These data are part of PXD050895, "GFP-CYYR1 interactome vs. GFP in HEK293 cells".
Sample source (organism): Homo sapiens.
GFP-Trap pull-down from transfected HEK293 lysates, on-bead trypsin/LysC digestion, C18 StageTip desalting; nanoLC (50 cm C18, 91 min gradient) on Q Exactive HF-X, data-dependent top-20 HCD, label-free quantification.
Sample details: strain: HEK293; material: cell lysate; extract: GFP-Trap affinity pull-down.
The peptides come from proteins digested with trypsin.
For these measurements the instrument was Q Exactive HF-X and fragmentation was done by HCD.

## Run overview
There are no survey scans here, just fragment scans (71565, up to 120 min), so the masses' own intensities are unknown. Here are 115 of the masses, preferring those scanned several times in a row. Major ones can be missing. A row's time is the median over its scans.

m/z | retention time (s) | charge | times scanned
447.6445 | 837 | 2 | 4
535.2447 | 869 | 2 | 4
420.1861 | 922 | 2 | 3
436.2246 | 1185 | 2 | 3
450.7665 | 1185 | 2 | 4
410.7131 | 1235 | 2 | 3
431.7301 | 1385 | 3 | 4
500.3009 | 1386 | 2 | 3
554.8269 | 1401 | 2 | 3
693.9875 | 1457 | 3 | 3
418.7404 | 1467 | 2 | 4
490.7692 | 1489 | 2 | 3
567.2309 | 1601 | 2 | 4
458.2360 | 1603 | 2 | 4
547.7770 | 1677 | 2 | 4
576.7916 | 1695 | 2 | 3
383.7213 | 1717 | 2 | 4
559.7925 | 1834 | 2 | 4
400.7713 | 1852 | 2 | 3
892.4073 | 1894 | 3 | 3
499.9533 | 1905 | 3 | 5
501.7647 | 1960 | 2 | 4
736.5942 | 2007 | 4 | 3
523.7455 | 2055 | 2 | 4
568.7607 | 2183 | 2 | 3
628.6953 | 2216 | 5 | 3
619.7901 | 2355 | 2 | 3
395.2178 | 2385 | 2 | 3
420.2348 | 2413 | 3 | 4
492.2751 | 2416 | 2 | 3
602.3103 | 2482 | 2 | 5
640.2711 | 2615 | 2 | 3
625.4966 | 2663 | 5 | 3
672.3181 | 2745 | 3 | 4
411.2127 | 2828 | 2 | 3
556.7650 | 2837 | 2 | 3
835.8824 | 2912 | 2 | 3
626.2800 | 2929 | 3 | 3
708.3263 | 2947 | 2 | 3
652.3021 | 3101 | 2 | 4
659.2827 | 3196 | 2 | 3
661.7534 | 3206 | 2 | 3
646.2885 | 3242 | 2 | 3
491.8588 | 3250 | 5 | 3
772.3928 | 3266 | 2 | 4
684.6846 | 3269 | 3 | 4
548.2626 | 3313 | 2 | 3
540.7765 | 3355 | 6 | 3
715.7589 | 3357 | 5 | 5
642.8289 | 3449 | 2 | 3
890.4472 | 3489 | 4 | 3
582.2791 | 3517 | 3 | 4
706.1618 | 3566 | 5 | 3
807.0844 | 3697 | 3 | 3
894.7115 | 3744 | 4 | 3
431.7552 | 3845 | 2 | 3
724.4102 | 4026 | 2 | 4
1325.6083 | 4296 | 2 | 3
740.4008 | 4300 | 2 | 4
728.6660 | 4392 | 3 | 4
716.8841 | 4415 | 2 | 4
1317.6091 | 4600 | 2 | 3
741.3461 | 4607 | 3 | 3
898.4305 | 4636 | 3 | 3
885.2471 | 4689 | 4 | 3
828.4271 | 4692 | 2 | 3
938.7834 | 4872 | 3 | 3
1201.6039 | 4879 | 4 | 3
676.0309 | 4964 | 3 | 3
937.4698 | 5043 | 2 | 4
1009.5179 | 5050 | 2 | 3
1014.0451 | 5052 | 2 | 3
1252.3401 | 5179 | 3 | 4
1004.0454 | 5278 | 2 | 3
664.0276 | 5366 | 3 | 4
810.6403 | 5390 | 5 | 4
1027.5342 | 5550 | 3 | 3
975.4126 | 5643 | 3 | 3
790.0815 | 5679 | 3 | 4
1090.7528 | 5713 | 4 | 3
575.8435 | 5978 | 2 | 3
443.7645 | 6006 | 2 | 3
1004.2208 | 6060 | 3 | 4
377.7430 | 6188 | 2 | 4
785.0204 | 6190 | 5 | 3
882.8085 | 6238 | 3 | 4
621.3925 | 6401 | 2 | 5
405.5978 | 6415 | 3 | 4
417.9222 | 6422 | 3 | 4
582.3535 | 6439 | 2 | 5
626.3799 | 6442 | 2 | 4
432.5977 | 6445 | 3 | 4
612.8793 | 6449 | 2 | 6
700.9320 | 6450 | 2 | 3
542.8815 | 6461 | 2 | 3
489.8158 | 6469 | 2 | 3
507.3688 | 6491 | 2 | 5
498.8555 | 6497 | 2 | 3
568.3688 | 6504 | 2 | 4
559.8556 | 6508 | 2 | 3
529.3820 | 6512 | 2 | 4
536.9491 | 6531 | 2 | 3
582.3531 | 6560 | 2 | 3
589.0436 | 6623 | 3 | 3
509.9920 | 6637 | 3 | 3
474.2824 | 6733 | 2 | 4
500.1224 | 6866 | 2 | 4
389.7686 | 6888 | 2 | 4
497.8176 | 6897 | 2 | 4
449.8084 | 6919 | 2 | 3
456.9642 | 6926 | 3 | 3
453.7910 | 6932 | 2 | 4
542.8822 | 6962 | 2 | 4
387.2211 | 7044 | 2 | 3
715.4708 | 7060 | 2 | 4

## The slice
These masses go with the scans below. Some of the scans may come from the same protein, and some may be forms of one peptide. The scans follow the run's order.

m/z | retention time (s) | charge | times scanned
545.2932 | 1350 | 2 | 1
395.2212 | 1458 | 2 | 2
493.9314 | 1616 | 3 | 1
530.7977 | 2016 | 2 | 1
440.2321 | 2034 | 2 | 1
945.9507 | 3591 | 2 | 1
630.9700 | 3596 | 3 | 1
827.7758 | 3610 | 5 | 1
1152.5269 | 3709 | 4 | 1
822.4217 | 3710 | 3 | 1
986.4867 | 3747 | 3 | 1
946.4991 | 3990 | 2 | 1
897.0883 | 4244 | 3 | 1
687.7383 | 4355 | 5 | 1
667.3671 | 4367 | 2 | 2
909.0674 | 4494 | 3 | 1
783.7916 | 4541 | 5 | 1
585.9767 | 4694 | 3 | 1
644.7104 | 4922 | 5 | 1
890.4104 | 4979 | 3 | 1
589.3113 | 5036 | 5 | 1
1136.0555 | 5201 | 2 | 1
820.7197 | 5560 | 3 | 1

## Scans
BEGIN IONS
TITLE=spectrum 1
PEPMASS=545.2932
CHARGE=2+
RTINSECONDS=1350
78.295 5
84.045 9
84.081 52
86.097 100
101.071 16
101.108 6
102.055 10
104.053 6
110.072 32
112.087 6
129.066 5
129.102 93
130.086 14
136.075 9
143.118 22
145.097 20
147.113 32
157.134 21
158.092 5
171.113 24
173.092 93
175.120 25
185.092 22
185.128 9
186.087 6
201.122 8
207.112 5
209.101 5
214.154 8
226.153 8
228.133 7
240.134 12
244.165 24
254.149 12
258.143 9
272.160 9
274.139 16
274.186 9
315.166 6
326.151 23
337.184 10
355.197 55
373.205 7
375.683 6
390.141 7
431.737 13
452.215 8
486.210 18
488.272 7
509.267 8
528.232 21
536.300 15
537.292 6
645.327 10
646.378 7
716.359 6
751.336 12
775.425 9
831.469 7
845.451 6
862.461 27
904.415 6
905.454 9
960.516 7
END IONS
Possible identities: {"LNSELEKEK": 0.25}
What each peak is:
imm. E-H2O: 84.045
imm. K-NH3: 84.081
imm. L/I: 86.097
imm. K: 101.108
imm. E: 102.055
y1-H2O: 129.102
y1-NH3: 130.086
y1: 147.113
b2: 228.133
y2-H2O: 258.143
b3: 315.166
y7++: 431.737
y5: 646.378
y6: 775.425
y7: 862.461

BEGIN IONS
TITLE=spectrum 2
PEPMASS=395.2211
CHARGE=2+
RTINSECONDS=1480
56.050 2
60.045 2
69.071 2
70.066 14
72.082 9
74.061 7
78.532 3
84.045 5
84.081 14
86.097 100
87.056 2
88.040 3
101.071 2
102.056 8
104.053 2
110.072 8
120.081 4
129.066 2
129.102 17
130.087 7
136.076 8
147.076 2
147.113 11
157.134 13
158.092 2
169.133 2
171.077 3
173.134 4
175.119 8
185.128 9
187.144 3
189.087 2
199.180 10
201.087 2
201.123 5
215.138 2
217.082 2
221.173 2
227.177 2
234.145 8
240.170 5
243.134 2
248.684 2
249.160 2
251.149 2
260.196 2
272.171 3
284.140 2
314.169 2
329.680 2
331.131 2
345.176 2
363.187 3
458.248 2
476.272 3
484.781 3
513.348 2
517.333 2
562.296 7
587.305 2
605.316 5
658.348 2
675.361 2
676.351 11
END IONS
Possible identities: {"IAELESK": 0.99}
What each peak is:
imm. S: 60.045
imm. E-H2O: 84.045
imm. K-NH3: 84.081
imm. L/I: 86.097
imm. E: 102.056
y1-H2O: 129.102
y1-NH3: 130.087
y1: 147.113
a2: 157.134
b2: 185.128
internal-ES-CO: 189.087
internal-AE: 201.087
internal-EL-CO: 215.138
internal-ES: 217.082
y2: 234.145
internal-EL: 243.134
b3: 314.169
y3-H2O: 345.176
y3: 363.187
y4: 476.272
y5-H2O: 587.305
y5: 605.316
y6: 676.351

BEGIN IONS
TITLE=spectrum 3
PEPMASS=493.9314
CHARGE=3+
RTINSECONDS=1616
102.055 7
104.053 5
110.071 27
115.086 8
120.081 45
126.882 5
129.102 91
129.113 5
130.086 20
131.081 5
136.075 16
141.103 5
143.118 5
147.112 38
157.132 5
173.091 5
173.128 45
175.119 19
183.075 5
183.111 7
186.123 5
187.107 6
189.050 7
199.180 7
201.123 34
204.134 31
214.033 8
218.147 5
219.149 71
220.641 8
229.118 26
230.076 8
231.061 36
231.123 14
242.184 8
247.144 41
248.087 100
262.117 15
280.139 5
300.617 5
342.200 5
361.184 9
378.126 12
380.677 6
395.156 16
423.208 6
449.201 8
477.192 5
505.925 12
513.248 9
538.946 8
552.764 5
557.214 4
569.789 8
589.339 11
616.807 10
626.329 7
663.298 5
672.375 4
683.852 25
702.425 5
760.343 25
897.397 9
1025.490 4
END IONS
Possible identities: {"IDIIKHPNETDGK": 0.99}
What each peak is:
imm. E: 102.055
imm. H: 110.071
y1-H2O: 129.102
y1-NH3: 130.086
y1: 147.112
y2-H2O: 186.123
y2-NH3: 187.107
a2: 201.123
y2: 204.134
b2: 229.118
b3: 342.200
y7++: 380.677
y8++: 449.201
y9++: 513.248
internal-PNETD: 557.214
y10++: 569.789
y11++: 626.329
y6: 663.298
y12++: 683.852
b6-H2O: 702.425
y7: 760.343
y8: 897.397
y9: 1025.490

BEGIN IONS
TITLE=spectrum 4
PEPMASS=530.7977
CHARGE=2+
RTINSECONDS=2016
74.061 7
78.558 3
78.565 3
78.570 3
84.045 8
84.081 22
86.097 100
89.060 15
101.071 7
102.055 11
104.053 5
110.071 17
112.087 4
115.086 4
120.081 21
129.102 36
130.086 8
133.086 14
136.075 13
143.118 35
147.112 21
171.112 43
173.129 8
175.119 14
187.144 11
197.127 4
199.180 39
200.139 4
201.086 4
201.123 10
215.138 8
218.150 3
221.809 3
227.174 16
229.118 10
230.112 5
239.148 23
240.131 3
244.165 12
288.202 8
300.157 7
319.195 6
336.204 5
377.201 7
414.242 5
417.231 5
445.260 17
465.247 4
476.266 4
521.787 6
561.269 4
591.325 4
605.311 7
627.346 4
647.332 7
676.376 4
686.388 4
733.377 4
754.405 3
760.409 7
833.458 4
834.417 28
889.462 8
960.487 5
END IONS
Possible identities: {"LLTQEVTEK": 0.99}
What each peak is:
imm. T: 74.061
imm. E-H2O: 84.045
imm. K-NH3: 84.081
imm. L/I: 86.097
imm. Q: 101.071
imm. E: 102.055
y1-H2O: 129.102
y1-NH3: 130.086
y1: 147.112
a2: 199.180
b2: 227.174
y3: 377.201
y8-H2O++: 465.247
y4: 476.266
p-H2O++: 521.787
y5: 605.311
y7: 834.417

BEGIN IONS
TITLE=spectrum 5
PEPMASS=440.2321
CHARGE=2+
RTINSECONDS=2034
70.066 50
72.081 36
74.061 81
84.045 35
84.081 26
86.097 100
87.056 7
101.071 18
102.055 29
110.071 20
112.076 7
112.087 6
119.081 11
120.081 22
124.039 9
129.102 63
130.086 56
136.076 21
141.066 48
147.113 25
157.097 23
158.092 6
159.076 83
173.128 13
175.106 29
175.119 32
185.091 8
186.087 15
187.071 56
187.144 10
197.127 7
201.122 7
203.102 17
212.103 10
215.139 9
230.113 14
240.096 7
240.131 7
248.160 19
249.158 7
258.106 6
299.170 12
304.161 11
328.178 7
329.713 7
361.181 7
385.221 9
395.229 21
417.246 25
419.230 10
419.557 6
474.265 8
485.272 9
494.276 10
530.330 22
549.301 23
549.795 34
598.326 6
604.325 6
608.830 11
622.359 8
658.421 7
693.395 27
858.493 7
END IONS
Possible identities: {"GEANIFTK": 0.99}
What each peak is:
imm. T: 74.061
imm. E-H2O: 84.045
imm. K-NH3: 84.081
imm. L/I: 86.097
imm. N: 87.056
imm. E: 102.055
imm. F: 120.081
y1-H2O: 129.102
y1-NH3: 130.086
y1: 147.113
a2: 159.076
b2: 187.071
a3: 230.113
b3-H2O: 240.096
y2: 248.160
b3: 258.106
internal-ANI: 299.170
y3: 395.229
y5: 622.359
y6: 693.395

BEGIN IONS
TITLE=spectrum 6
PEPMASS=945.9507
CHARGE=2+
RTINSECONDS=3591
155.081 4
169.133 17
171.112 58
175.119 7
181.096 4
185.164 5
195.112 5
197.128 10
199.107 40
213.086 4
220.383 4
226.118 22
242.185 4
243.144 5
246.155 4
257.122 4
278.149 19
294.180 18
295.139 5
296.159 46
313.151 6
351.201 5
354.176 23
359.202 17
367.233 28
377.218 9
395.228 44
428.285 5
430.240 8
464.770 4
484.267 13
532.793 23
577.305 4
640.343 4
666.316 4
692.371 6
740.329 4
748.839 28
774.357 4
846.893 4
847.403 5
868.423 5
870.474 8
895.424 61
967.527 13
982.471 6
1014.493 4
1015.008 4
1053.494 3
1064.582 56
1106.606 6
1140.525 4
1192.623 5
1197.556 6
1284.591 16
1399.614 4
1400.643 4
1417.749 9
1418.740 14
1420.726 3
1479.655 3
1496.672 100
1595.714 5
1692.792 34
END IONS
Possible identities: {"TPPVPDSGSANGSFFAPSR": 0.99}
What each peak is:
internal-PV-CO: 169.133
a2: 171.112
y1: 175.119
b2-H2O: 181.096
internal-PP: 195.112
internal-PV: 197.128
b2: 199.107
internal-PD: 213.086
b3-H2O: 278.149
internal-PPV: 294.180
b3: 296.159
y3: 359.202
a4: 367.233
b4-H2O: 377.218
b4: 395.228
y4: 430.240
y5: 577.305
y15-NH3++: 740.329
y15++: 748.839
y17++: 846.893
y8: 868.423
y18++: 895.424
y9: 982.471
y11: 1140.525
y12: 1197.556
y13: 1284.591
y14: 1399.614
y15-NH3: 1479.655
y15: 1496.672
y17: 1692.792

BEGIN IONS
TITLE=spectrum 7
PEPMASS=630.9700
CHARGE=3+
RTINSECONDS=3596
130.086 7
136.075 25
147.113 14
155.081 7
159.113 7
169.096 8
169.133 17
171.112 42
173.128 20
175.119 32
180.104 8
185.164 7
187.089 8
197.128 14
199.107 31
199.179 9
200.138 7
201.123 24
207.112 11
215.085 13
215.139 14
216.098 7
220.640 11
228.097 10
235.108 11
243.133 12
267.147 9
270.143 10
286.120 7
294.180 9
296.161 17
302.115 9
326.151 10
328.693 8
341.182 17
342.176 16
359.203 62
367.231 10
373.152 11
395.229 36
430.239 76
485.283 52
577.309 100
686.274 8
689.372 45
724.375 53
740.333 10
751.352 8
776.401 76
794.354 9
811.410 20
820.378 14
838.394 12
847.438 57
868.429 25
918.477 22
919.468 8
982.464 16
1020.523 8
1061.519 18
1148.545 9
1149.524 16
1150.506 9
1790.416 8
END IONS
Same neutral mass as scan 6, at another charge and at about the same time. The peaks in common include scan 6's b3, b4, y1, y3, y4, y5, y8 and y9.
Possible identities: {"TPPVPDSGSANGSFFAPSR": 0.99}
What each peak is:
internal-AP: 169.096
internal-PV-CO: 169.133
a2: 171.112
y1: 175.119
y3++: 180.104
internal-PV: 197.128
b2: 199.107
y4-NH3++: 207.112
internal-GSA: 216.098
internal-SF: 235.108
internal-PPV: 294.180
b3: 296.161
y3-NH3: 342.176
y3: 359.203
a4: 367.231
b4: 395.229
y4: 430.239
y5: 577.309
y6: 724.375
y15-NH3++: 740.333
b8: 751.352
y7: 811.410
b9-H2O: 820.378
b9: 838.394
y8: 868.429
y9: 982.464
b13-H2O: 1149.524
b13-NH3: 1150.506

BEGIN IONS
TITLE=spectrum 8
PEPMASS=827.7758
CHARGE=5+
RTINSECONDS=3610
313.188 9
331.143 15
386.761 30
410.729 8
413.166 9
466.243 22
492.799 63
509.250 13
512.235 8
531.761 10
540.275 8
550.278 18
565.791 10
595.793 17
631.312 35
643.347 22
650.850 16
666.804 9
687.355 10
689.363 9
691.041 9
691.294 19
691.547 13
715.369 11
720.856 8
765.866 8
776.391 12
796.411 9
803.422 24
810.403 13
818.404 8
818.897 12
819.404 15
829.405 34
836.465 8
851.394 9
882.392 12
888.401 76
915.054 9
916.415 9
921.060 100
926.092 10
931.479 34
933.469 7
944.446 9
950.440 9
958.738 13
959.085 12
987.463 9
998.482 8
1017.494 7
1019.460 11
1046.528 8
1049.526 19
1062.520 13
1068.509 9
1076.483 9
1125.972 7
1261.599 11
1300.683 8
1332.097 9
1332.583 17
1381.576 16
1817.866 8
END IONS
Possible identities: {"MLPHAPGVQMQAIPEDAVHEDS(+79.97)GDEDGEDPDKRISIR": 0.80}
What each peak is:
internal-QAI: 313.188
internal-MQA: 331.143
y6++: 386.761
internal-PEDA: 413.166
b9++: 466.243
y8++: 492.799
internal-PEDAV: 512.235
b10++: 531.761
b5: 550.278
b11++: 595.793
b12++: 631.312
y11++: 643.347
b8: 803.422
y15++: 851.394
y24+++: 921.060
b9: 931.479
y25+++: 958.738
b10: 1062.520
y19-H3PO4++: 1076.483
b12: 1261.599
y24-H3PO4++: 1332.097

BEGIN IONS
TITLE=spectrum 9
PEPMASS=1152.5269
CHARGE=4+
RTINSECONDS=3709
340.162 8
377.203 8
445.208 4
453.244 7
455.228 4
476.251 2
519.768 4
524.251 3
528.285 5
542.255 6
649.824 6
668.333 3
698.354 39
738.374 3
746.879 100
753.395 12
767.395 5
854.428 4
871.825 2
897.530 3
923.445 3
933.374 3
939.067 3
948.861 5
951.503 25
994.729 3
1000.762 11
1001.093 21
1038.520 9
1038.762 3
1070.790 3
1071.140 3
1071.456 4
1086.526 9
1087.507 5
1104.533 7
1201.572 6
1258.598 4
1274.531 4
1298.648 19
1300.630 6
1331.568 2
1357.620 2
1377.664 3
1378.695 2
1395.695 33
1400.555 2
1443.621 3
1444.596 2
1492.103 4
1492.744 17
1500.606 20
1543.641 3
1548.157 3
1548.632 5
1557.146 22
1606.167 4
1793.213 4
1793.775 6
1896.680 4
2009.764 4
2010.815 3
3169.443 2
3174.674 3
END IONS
Possible identities: unidentified

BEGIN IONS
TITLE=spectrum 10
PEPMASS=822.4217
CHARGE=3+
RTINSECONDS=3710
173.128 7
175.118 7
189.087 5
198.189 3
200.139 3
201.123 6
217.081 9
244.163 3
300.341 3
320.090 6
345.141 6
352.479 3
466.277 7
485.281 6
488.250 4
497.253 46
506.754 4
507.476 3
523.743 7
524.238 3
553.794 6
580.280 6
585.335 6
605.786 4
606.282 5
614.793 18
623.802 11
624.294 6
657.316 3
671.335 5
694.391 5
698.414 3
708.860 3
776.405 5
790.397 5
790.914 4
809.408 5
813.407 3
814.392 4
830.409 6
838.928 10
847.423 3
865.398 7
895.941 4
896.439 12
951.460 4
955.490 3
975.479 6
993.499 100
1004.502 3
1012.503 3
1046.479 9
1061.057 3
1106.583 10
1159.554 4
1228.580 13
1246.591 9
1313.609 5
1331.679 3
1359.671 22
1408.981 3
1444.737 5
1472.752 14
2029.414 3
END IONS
Possible identities: {"SEQLTDRSEISLLPSDIDRYK": 0.99}
What each peak is:
internal-IS-CO: 173.128
a2: 189.087
internal-IS: 201.123
b2: 217.081
b3: 345.141
y3: 466.277
y8-H2O++: 488.250
y8++: 497.253
b9++: 523.743
y9++: 553.794
b10++: 580.280
b11-H2O++: 614.793
b11++: 623.802
b12-H2O++: 671.335
y5: 694.391
b14-H2O++: 776.405
y6: 809.408
b7: 830.409
y7: 896.439
y8-H2O: 975.479
y8: 993.499
y17++: 1004.502
b9: 1046.479
y18++: 1061.057
y9: 1106.583
b10: 1159.554
b11-H2O: 1228.580
b11: 1246.591
a12: 1331.679
b12: 1359.671
b13: 1472.752

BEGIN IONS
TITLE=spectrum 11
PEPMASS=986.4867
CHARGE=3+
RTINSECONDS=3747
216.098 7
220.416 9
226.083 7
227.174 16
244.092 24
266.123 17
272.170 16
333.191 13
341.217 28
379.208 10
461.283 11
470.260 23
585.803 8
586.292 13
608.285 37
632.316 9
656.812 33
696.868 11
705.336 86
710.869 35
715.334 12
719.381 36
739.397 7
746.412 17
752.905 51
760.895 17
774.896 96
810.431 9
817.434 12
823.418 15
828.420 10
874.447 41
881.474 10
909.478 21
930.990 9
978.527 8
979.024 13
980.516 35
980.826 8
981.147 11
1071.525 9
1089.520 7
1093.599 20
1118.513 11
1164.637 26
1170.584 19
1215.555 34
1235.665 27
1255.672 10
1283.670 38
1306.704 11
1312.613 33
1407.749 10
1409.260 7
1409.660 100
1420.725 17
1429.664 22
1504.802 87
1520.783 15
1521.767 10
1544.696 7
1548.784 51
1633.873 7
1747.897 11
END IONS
Possible identities: {"SIRNDIEWGVLHQPPPPAGSEEGSAWK": 0.90}
What each peak is:
internal-AGS: 216.098
internal-HQ: 266.123
y2: 333.191
internal-LHQ: 379.208
b10++: 585.803
b5: 586.292
y12++: 608.285
y13++: 656.812
y14++: 705.336
b12++: 710.869
b13++: 774.896
b14++: 823.418
b7: 828.420
b9: 1071.525
y11: 1118.513
b10: 1170.584
y12: 1215.555
a11: 1255.672
b11: 1283.670
y13: 1312.613
y14: 1409.660
b12: 1420.725
a13: 1520.783
b13: 1548.784

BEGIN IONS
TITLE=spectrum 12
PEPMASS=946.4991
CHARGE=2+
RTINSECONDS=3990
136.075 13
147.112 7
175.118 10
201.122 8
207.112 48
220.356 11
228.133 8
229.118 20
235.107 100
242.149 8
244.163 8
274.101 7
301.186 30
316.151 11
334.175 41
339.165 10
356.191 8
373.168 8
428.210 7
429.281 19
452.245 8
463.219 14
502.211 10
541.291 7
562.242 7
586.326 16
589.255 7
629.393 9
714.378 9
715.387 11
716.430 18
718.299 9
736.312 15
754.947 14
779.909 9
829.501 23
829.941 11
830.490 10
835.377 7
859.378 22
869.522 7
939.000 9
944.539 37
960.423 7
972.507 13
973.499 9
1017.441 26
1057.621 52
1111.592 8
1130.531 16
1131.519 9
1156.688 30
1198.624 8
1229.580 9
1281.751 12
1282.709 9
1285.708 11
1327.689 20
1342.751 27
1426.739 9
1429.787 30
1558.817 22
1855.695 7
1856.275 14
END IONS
Possible identities: unknown

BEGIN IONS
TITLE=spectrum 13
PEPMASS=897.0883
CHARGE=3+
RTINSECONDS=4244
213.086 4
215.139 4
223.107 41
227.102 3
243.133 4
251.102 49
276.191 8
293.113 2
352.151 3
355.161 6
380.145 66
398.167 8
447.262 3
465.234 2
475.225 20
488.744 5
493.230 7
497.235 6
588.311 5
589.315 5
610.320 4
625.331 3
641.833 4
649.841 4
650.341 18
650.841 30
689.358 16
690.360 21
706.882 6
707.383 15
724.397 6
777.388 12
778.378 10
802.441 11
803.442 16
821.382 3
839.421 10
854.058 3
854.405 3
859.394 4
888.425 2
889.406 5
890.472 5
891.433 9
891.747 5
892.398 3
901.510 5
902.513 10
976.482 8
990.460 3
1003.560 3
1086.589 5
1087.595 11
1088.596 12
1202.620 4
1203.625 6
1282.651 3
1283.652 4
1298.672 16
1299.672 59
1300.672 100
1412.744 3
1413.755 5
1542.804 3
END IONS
Possible identities: no reliable match

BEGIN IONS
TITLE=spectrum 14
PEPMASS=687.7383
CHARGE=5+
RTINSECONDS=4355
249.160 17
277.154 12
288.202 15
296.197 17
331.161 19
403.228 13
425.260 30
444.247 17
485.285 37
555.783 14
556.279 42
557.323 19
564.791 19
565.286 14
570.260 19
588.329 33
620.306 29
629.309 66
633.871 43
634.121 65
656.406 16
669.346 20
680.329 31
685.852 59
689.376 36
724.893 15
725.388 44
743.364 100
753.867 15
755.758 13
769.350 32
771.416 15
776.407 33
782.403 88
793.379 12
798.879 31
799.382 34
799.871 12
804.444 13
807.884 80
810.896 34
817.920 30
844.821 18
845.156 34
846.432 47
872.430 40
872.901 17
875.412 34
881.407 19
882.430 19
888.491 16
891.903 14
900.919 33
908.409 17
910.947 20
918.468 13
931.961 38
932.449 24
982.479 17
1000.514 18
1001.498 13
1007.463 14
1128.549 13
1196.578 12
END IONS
Possible identities: {"SKDILVDLGHLEGADAGEEDLEQQFHYHLR": 0.99}
What each peak is:
y2: 288.202
b3: 331.161
y3: 425.260
b4: 444.247
y8-NH3++: 556.279
b5: 557.323
y8++: 564.791
y4: 588.329
y9-H2O++: 620.306
y9++: 629.309
b6: 656.406
y10++: 685.852
b13++: 689.376
b14++: 724.893
y5: 725.388
y11++: 743.364
b7: 771.416
b15++: 782.403
y12-H2O++: 798.879
y12-NH3++: 799.382
y12++: 807.884
b16++: 817.920
b17++: 846.432
y14-H2O++: 891.903
y14++: 900.919
b18++: 910.947
y7: 1000.514
y8: 1128.549

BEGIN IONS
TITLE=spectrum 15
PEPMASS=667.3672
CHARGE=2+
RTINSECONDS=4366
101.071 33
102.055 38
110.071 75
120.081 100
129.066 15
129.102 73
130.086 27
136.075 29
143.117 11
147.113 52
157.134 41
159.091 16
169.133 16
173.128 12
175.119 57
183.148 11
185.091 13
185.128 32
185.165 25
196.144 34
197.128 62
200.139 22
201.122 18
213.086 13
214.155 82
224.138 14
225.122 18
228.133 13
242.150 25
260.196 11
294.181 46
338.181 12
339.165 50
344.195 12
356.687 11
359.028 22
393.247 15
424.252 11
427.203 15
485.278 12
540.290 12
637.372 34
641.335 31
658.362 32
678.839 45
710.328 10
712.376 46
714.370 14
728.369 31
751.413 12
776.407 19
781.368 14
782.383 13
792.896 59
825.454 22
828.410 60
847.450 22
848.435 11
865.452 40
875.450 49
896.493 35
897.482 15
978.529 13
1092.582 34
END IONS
Possible identities: {"QININNPFVFK": 0.99}
What each peak is:
a1: 101.071
imm. F: 120.081
y1-H2O: 129.102
y1-NH3: 130.086
y1: 147.113
a2: 214.155
b2-H2O: 224.138
b2-NH3: 225.122
b2: 242.150
y2: 294.181
b3-H2O: 338.181
b3-NH3: 339.165
internal-PFV: 344.195
y3: 393.247
y5: 637.372
p-H2O++: 658.362
y6: 751.413
b7-H2O: 776.407
y7-NH3: 848.435
y7: 865.452
y9: 1092.582

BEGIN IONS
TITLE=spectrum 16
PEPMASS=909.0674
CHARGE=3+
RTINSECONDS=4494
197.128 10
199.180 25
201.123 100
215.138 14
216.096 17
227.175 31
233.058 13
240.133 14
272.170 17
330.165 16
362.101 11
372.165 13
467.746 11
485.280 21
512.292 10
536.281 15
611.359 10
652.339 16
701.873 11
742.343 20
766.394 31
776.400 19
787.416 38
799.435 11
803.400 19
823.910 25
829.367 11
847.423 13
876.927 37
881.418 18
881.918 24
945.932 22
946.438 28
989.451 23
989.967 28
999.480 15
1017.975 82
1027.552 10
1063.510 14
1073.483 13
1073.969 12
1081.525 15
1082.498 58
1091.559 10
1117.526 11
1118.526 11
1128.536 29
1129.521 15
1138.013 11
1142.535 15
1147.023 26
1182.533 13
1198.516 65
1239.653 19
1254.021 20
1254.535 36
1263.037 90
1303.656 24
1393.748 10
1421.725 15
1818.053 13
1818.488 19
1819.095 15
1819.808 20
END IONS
Possible identities: {"TVECEEGSEDDESLREMVELAAQR": 0.90}
What each peak is:
b2: 201.123
internal-EC: 233.058
b3: 330.165
internal-ECE: 362.101
y12++: 701.873
y13++: 766.394
y14++: 823.910
y15++: 881.418
y15++ isotope: 881.918
y16++: 945.932
y16++ isotope: 946.438
y17++: 989.451
y18++: 1017.975
y19-H2O++: 1073.483
y19-NH3++: 1073.969
y19++: 1082.498
y20-H2O++: 1138.013
y20++: 1147.023
y21++: 1198.516
y22-H2O++: 1254.021
y22-NH3++: 1254.535
y22++: 1263.037

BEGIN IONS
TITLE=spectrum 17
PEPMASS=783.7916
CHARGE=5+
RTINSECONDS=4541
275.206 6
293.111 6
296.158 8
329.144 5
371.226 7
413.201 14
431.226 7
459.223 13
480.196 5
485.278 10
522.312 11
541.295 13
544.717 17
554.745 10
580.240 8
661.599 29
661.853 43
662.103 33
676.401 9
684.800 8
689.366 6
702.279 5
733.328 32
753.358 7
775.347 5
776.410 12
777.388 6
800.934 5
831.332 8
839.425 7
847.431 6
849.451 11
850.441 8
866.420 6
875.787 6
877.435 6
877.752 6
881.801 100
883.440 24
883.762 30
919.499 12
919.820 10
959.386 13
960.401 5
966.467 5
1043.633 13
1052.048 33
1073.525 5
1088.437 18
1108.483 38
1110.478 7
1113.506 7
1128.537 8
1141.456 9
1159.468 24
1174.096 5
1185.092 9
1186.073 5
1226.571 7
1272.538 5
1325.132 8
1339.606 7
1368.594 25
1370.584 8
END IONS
Possible identities: {"TLENDEEQEALPSLDKPGWYSQGNAVHLYELLKK": 0.90}
What each peak is:
y2: 275.206
internal-QEA: 329.144
internal-PSLD: 413.201
y8++: 522.312
internal-PSLDK: 541.295
b6: 702.279
b7: 831.332
y22+++: 849.451
y23+++: 881.801
y24+++: 919.499
b8: 959.386
y8: 1043.633
y18++: 1052.048
b9: 1088.437
b10-H2O: 1141.456
b10: 1159.468
b11: 1272.538

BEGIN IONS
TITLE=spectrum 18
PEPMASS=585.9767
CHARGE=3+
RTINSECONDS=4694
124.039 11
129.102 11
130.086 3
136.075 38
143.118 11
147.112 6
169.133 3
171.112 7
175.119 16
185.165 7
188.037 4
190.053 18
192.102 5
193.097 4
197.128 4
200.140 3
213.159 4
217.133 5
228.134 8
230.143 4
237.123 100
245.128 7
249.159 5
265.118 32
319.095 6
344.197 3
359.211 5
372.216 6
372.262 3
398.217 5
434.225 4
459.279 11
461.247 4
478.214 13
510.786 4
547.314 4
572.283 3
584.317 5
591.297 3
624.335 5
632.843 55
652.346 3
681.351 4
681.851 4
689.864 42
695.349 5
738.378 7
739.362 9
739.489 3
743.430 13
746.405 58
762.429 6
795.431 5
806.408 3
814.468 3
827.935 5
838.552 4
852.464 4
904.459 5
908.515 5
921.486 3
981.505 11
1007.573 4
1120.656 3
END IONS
Possible identities: {"TYINPFVSFLDQRR": 0.50, "TYINPFVSFIDQRR": 0.50}
Leucine and isoleucine cannot be told apart here.
What each peak is (first sequence):
imm. Y: 136.075
y1: 175.119
internal-IN-CO: 200.140
internal-PF-CO: 217.133
internal-IN: 228.134
y3++: 230.143
a2: 237.123
internal-PF: 245.128
b2: 265.118
y5++: 344.197
y3: 459.279
y7++: 461.247
y8++: 510.786
y9++: 584.317
y10-NH3++: 624.335
y10++: 632.843
y11-NH3++: 681.351
y11-NH3++ isotope: 681.851
y11++: 689.864
y12++: 746.405
y13++: 827.935
b8-H2O: 904.459
y7: 921.486

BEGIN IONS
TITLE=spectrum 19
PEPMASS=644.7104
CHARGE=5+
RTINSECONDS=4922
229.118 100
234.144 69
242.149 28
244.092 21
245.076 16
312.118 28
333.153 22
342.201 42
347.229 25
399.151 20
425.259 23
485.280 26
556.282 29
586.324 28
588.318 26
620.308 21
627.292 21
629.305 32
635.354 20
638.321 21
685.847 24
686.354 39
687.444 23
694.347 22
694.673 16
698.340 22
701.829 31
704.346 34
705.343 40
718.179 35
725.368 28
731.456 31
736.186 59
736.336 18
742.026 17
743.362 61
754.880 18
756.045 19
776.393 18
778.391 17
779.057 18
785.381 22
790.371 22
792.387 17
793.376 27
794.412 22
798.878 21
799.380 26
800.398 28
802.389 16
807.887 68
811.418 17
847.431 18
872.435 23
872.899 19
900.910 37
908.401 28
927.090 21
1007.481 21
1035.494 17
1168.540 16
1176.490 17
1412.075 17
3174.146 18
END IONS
Against scan 14, the neutral mass is about 215.14 Da lighter. Recurring here: scan 14's y3, y4, y9++, y10++, y11++, y12++ and y14++.
Possible identities: {"DILVDLGHLEGADAGEEDLEQQFHYHLR": 0.90}
What each peak is:
b2: 229.118
internal-GAD: 244.092
b3: 342.201
y3: 425.259
y8-NH3++: 556.282
y4: 588.318
y9-H2O++: 620.308
y9++: 629.305
y10++: 685.847
y10++ isotope: 686.354
y5: 725.368
y11++: 743.362
y12-H2O++: 798.878
y12-NH3++: 799.380
y12++: 807.887
y6: 872.435
y14++: 900.910
y24+++: 927.090
y27+++: 1035.494

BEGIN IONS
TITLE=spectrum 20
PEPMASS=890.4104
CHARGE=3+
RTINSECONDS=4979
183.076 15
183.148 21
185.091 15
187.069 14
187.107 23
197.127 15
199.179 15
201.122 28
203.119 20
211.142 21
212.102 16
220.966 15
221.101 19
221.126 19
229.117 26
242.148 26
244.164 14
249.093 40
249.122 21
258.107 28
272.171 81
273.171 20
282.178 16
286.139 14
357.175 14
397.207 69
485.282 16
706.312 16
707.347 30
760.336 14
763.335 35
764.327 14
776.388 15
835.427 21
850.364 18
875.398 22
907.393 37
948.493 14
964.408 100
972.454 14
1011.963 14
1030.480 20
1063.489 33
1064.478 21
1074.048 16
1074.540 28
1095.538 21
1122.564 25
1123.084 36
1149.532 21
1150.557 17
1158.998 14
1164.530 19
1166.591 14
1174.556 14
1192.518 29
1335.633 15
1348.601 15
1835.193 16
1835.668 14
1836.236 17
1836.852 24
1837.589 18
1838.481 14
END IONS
Possible identities: {"DVPLADPGLDNDVGVEVGGSGGCLEER": 0.90}
What each peak is:
a2: 187.107
internal-PLA: 282.178
internal-GLD: 286.139
internal-PLAD: 397.207
y6: 706.312
y7: 763.335
y8: 850.364
y9: 907.393
y10: 964.408
y11: 1063.489
y12: 1192.518
y14: 1348.601

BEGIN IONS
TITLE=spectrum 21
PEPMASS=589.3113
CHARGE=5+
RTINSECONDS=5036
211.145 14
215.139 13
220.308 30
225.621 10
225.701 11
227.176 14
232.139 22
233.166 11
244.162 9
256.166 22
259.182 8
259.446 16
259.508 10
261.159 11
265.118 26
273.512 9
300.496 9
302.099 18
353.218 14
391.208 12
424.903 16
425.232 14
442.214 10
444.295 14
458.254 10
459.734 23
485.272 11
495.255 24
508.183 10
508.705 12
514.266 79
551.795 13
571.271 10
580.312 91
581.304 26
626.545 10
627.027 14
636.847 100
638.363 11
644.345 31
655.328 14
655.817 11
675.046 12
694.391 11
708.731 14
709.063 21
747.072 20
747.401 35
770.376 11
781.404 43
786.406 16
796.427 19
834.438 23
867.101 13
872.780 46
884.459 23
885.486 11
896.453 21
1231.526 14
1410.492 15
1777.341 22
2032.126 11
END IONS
Possible identities: {"AALADDFDTPRVVDAILGLAHHGNGQLR": 0.99}
What each peak is:
internal-IL: 227.176
b3: 256.166
internal-ADD: 302.099
y7++: 391.208
y12+++: 424.903
y8++: 459.734
y9++: 495.255
y10++: 551.795
y11++: 580.312
y12++: 636.847
internal-PRVVDA: 638.363
y6: 644.345
y19+++: 675.046
y20+++: 708.731
y20+++ isotope: 709.063
y21+++: 747.072
y21+++ isotope: 747.401
b15-H2O++: 770.376
y7: 781.404
y23+++: 834.438
y24+++: 872.780
y17++: 885.486
y25+++: 896.453

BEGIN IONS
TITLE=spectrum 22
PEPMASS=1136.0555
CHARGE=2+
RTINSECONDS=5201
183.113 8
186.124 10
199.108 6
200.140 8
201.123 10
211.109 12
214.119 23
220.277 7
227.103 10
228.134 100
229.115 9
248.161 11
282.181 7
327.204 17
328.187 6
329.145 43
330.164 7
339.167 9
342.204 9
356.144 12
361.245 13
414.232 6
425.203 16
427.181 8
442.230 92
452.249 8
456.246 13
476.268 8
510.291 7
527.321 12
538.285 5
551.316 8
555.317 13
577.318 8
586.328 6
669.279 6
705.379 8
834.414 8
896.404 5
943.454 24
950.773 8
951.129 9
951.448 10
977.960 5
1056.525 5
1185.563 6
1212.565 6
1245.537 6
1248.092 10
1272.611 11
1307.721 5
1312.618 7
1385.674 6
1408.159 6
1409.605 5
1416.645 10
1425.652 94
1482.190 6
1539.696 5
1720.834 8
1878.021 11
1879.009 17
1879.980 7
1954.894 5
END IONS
Possible identities: {"TLDLSNNQLSEIPAELADCPK": 0.90}
What each peak is:
b3: 330.164
y9: 943.454
y10: 1056.525
y11: 1185.563
y12: 1272.611
y13: 1385.674
b16-H2O: 1720.834

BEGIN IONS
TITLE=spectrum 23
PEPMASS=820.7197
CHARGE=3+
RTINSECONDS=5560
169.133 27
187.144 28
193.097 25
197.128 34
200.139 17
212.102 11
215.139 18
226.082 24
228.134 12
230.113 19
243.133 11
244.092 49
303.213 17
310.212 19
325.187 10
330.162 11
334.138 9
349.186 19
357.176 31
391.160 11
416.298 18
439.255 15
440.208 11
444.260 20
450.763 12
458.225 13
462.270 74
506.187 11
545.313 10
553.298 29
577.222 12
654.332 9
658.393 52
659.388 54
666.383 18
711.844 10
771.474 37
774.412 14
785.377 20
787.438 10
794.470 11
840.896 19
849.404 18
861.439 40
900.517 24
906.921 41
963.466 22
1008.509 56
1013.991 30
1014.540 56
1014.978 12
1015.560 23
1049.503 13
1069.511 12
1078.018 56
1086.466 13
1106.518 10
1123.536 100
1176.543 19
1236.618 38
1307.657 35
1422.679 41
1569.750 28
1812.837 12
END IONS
Possible identities: {"(+42.01)-AQHFSLAACDVVGFDLDHTLCR": 0.60}
What each peak is:
b10: 1086.466
y10: 1176.543
Apparently also in the isolation window: GYKIPVIENLGATLDQFDAIDFSDNEIRK, charge 4, m/z 821.17; its peaks: y2 303.213, b3 349.186, y3 416.298, b4 462.270, b6 658.393, y5 659.388, b7 771.474, y6 774.412, y7 861.439, b8 900.517, y8 1008.509, y9 1123.536, y10 1236.618, y11 1307.657, y12 1422.679, y13 1569.750, y15 1812.837

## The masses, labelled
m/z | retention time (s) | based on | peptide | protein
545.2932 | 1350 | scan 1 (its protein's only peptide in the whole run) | LNSELEKEK (only a guess) | ANKRD18A, if the peptide is right (rests on one peptide)
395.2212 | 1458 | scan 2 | IAELESK | CEP55
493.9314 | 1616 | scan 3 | IDIIKHPNETDGK | DTWD1
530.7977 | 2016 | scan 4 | LLTQEVTEK | SAPCD2
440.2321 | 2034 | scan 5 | GEANIFTK | RIOK2
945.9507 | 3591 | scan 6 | TPPVPDSGSANGSFFAPSR | MID1IP1
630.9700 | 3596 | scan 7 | TPPVPDSGSANGSFFAPSR | MID1IP1
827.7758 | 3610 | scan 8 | MLPHAPGVQMQAIPEDAVHEDS(+79.97)GDEDGEDPDKRISIR (uncertain) | HDAC2, if the peptide is right
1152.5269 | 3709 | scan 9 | unlabelled | -
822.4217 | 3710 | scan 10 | SEQLTDRSEISLLPSDIDRYK | GPD2
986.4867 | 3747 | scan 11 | SIRNDIEWGVLHQPPPPAGSEEGSAWK | MID1IP1
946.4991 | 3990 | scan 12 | unlabelled | -
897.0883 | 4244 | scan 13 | unlabelled | -
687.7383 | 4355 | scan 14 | SKDILVDLGHLEGADAGEEDLEQQFHYHLR | MID1IP1
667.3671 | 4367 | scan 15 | QININNPFVFK | CPSF3
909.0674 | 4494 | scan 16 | TVECEEGSEDDESLREMVELAAQR | CPSF3
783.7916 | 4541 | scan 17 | TLENDEEQEALPSLDKPGWYSQGNAVHLYELLKK | NT5DC1
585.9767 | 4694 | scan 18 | TYINPFVSFLDQRR (I or L uncertain) | SEC24B (or a close relative)
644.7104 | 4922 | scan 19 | DILVDLGHLEGADAGEEDLEQQFHYHLR | MID1IP1
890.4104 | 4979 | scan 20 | DVPLADPGLDNDVGVEVGGSGGCLEER | MID1IP1
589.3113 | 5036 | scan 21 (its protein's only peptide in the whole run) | AALADDFDTPRVVDAILGLAHHGNGQLR | CARS2 (rests on one peptide)
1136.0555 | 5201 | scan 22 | TLDLSNNQLSEIPAELADCPK | LRRC47
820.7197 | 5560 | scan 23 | (+42.01)-AQHFSLAACDVVGFDLDHTLCR (uncertain) | NT5DC1, if the peptide is right

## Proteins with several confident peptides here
- Scans 6, 7, 11, 14, 19 and 20: 5 peptides of Mid1-interacting protein 1 (MID1IP1, Q9NPA3). These scans cover residues 40-85 and 96-152 of its 183 residues.
- Scans 15 and 16: 2 peptides of Cleavage and polyadenylation specificity factor subunit 3 (CPSF3, Q9UKF6). These scans cover residues 296-306 and 652-675 of its 684 residues.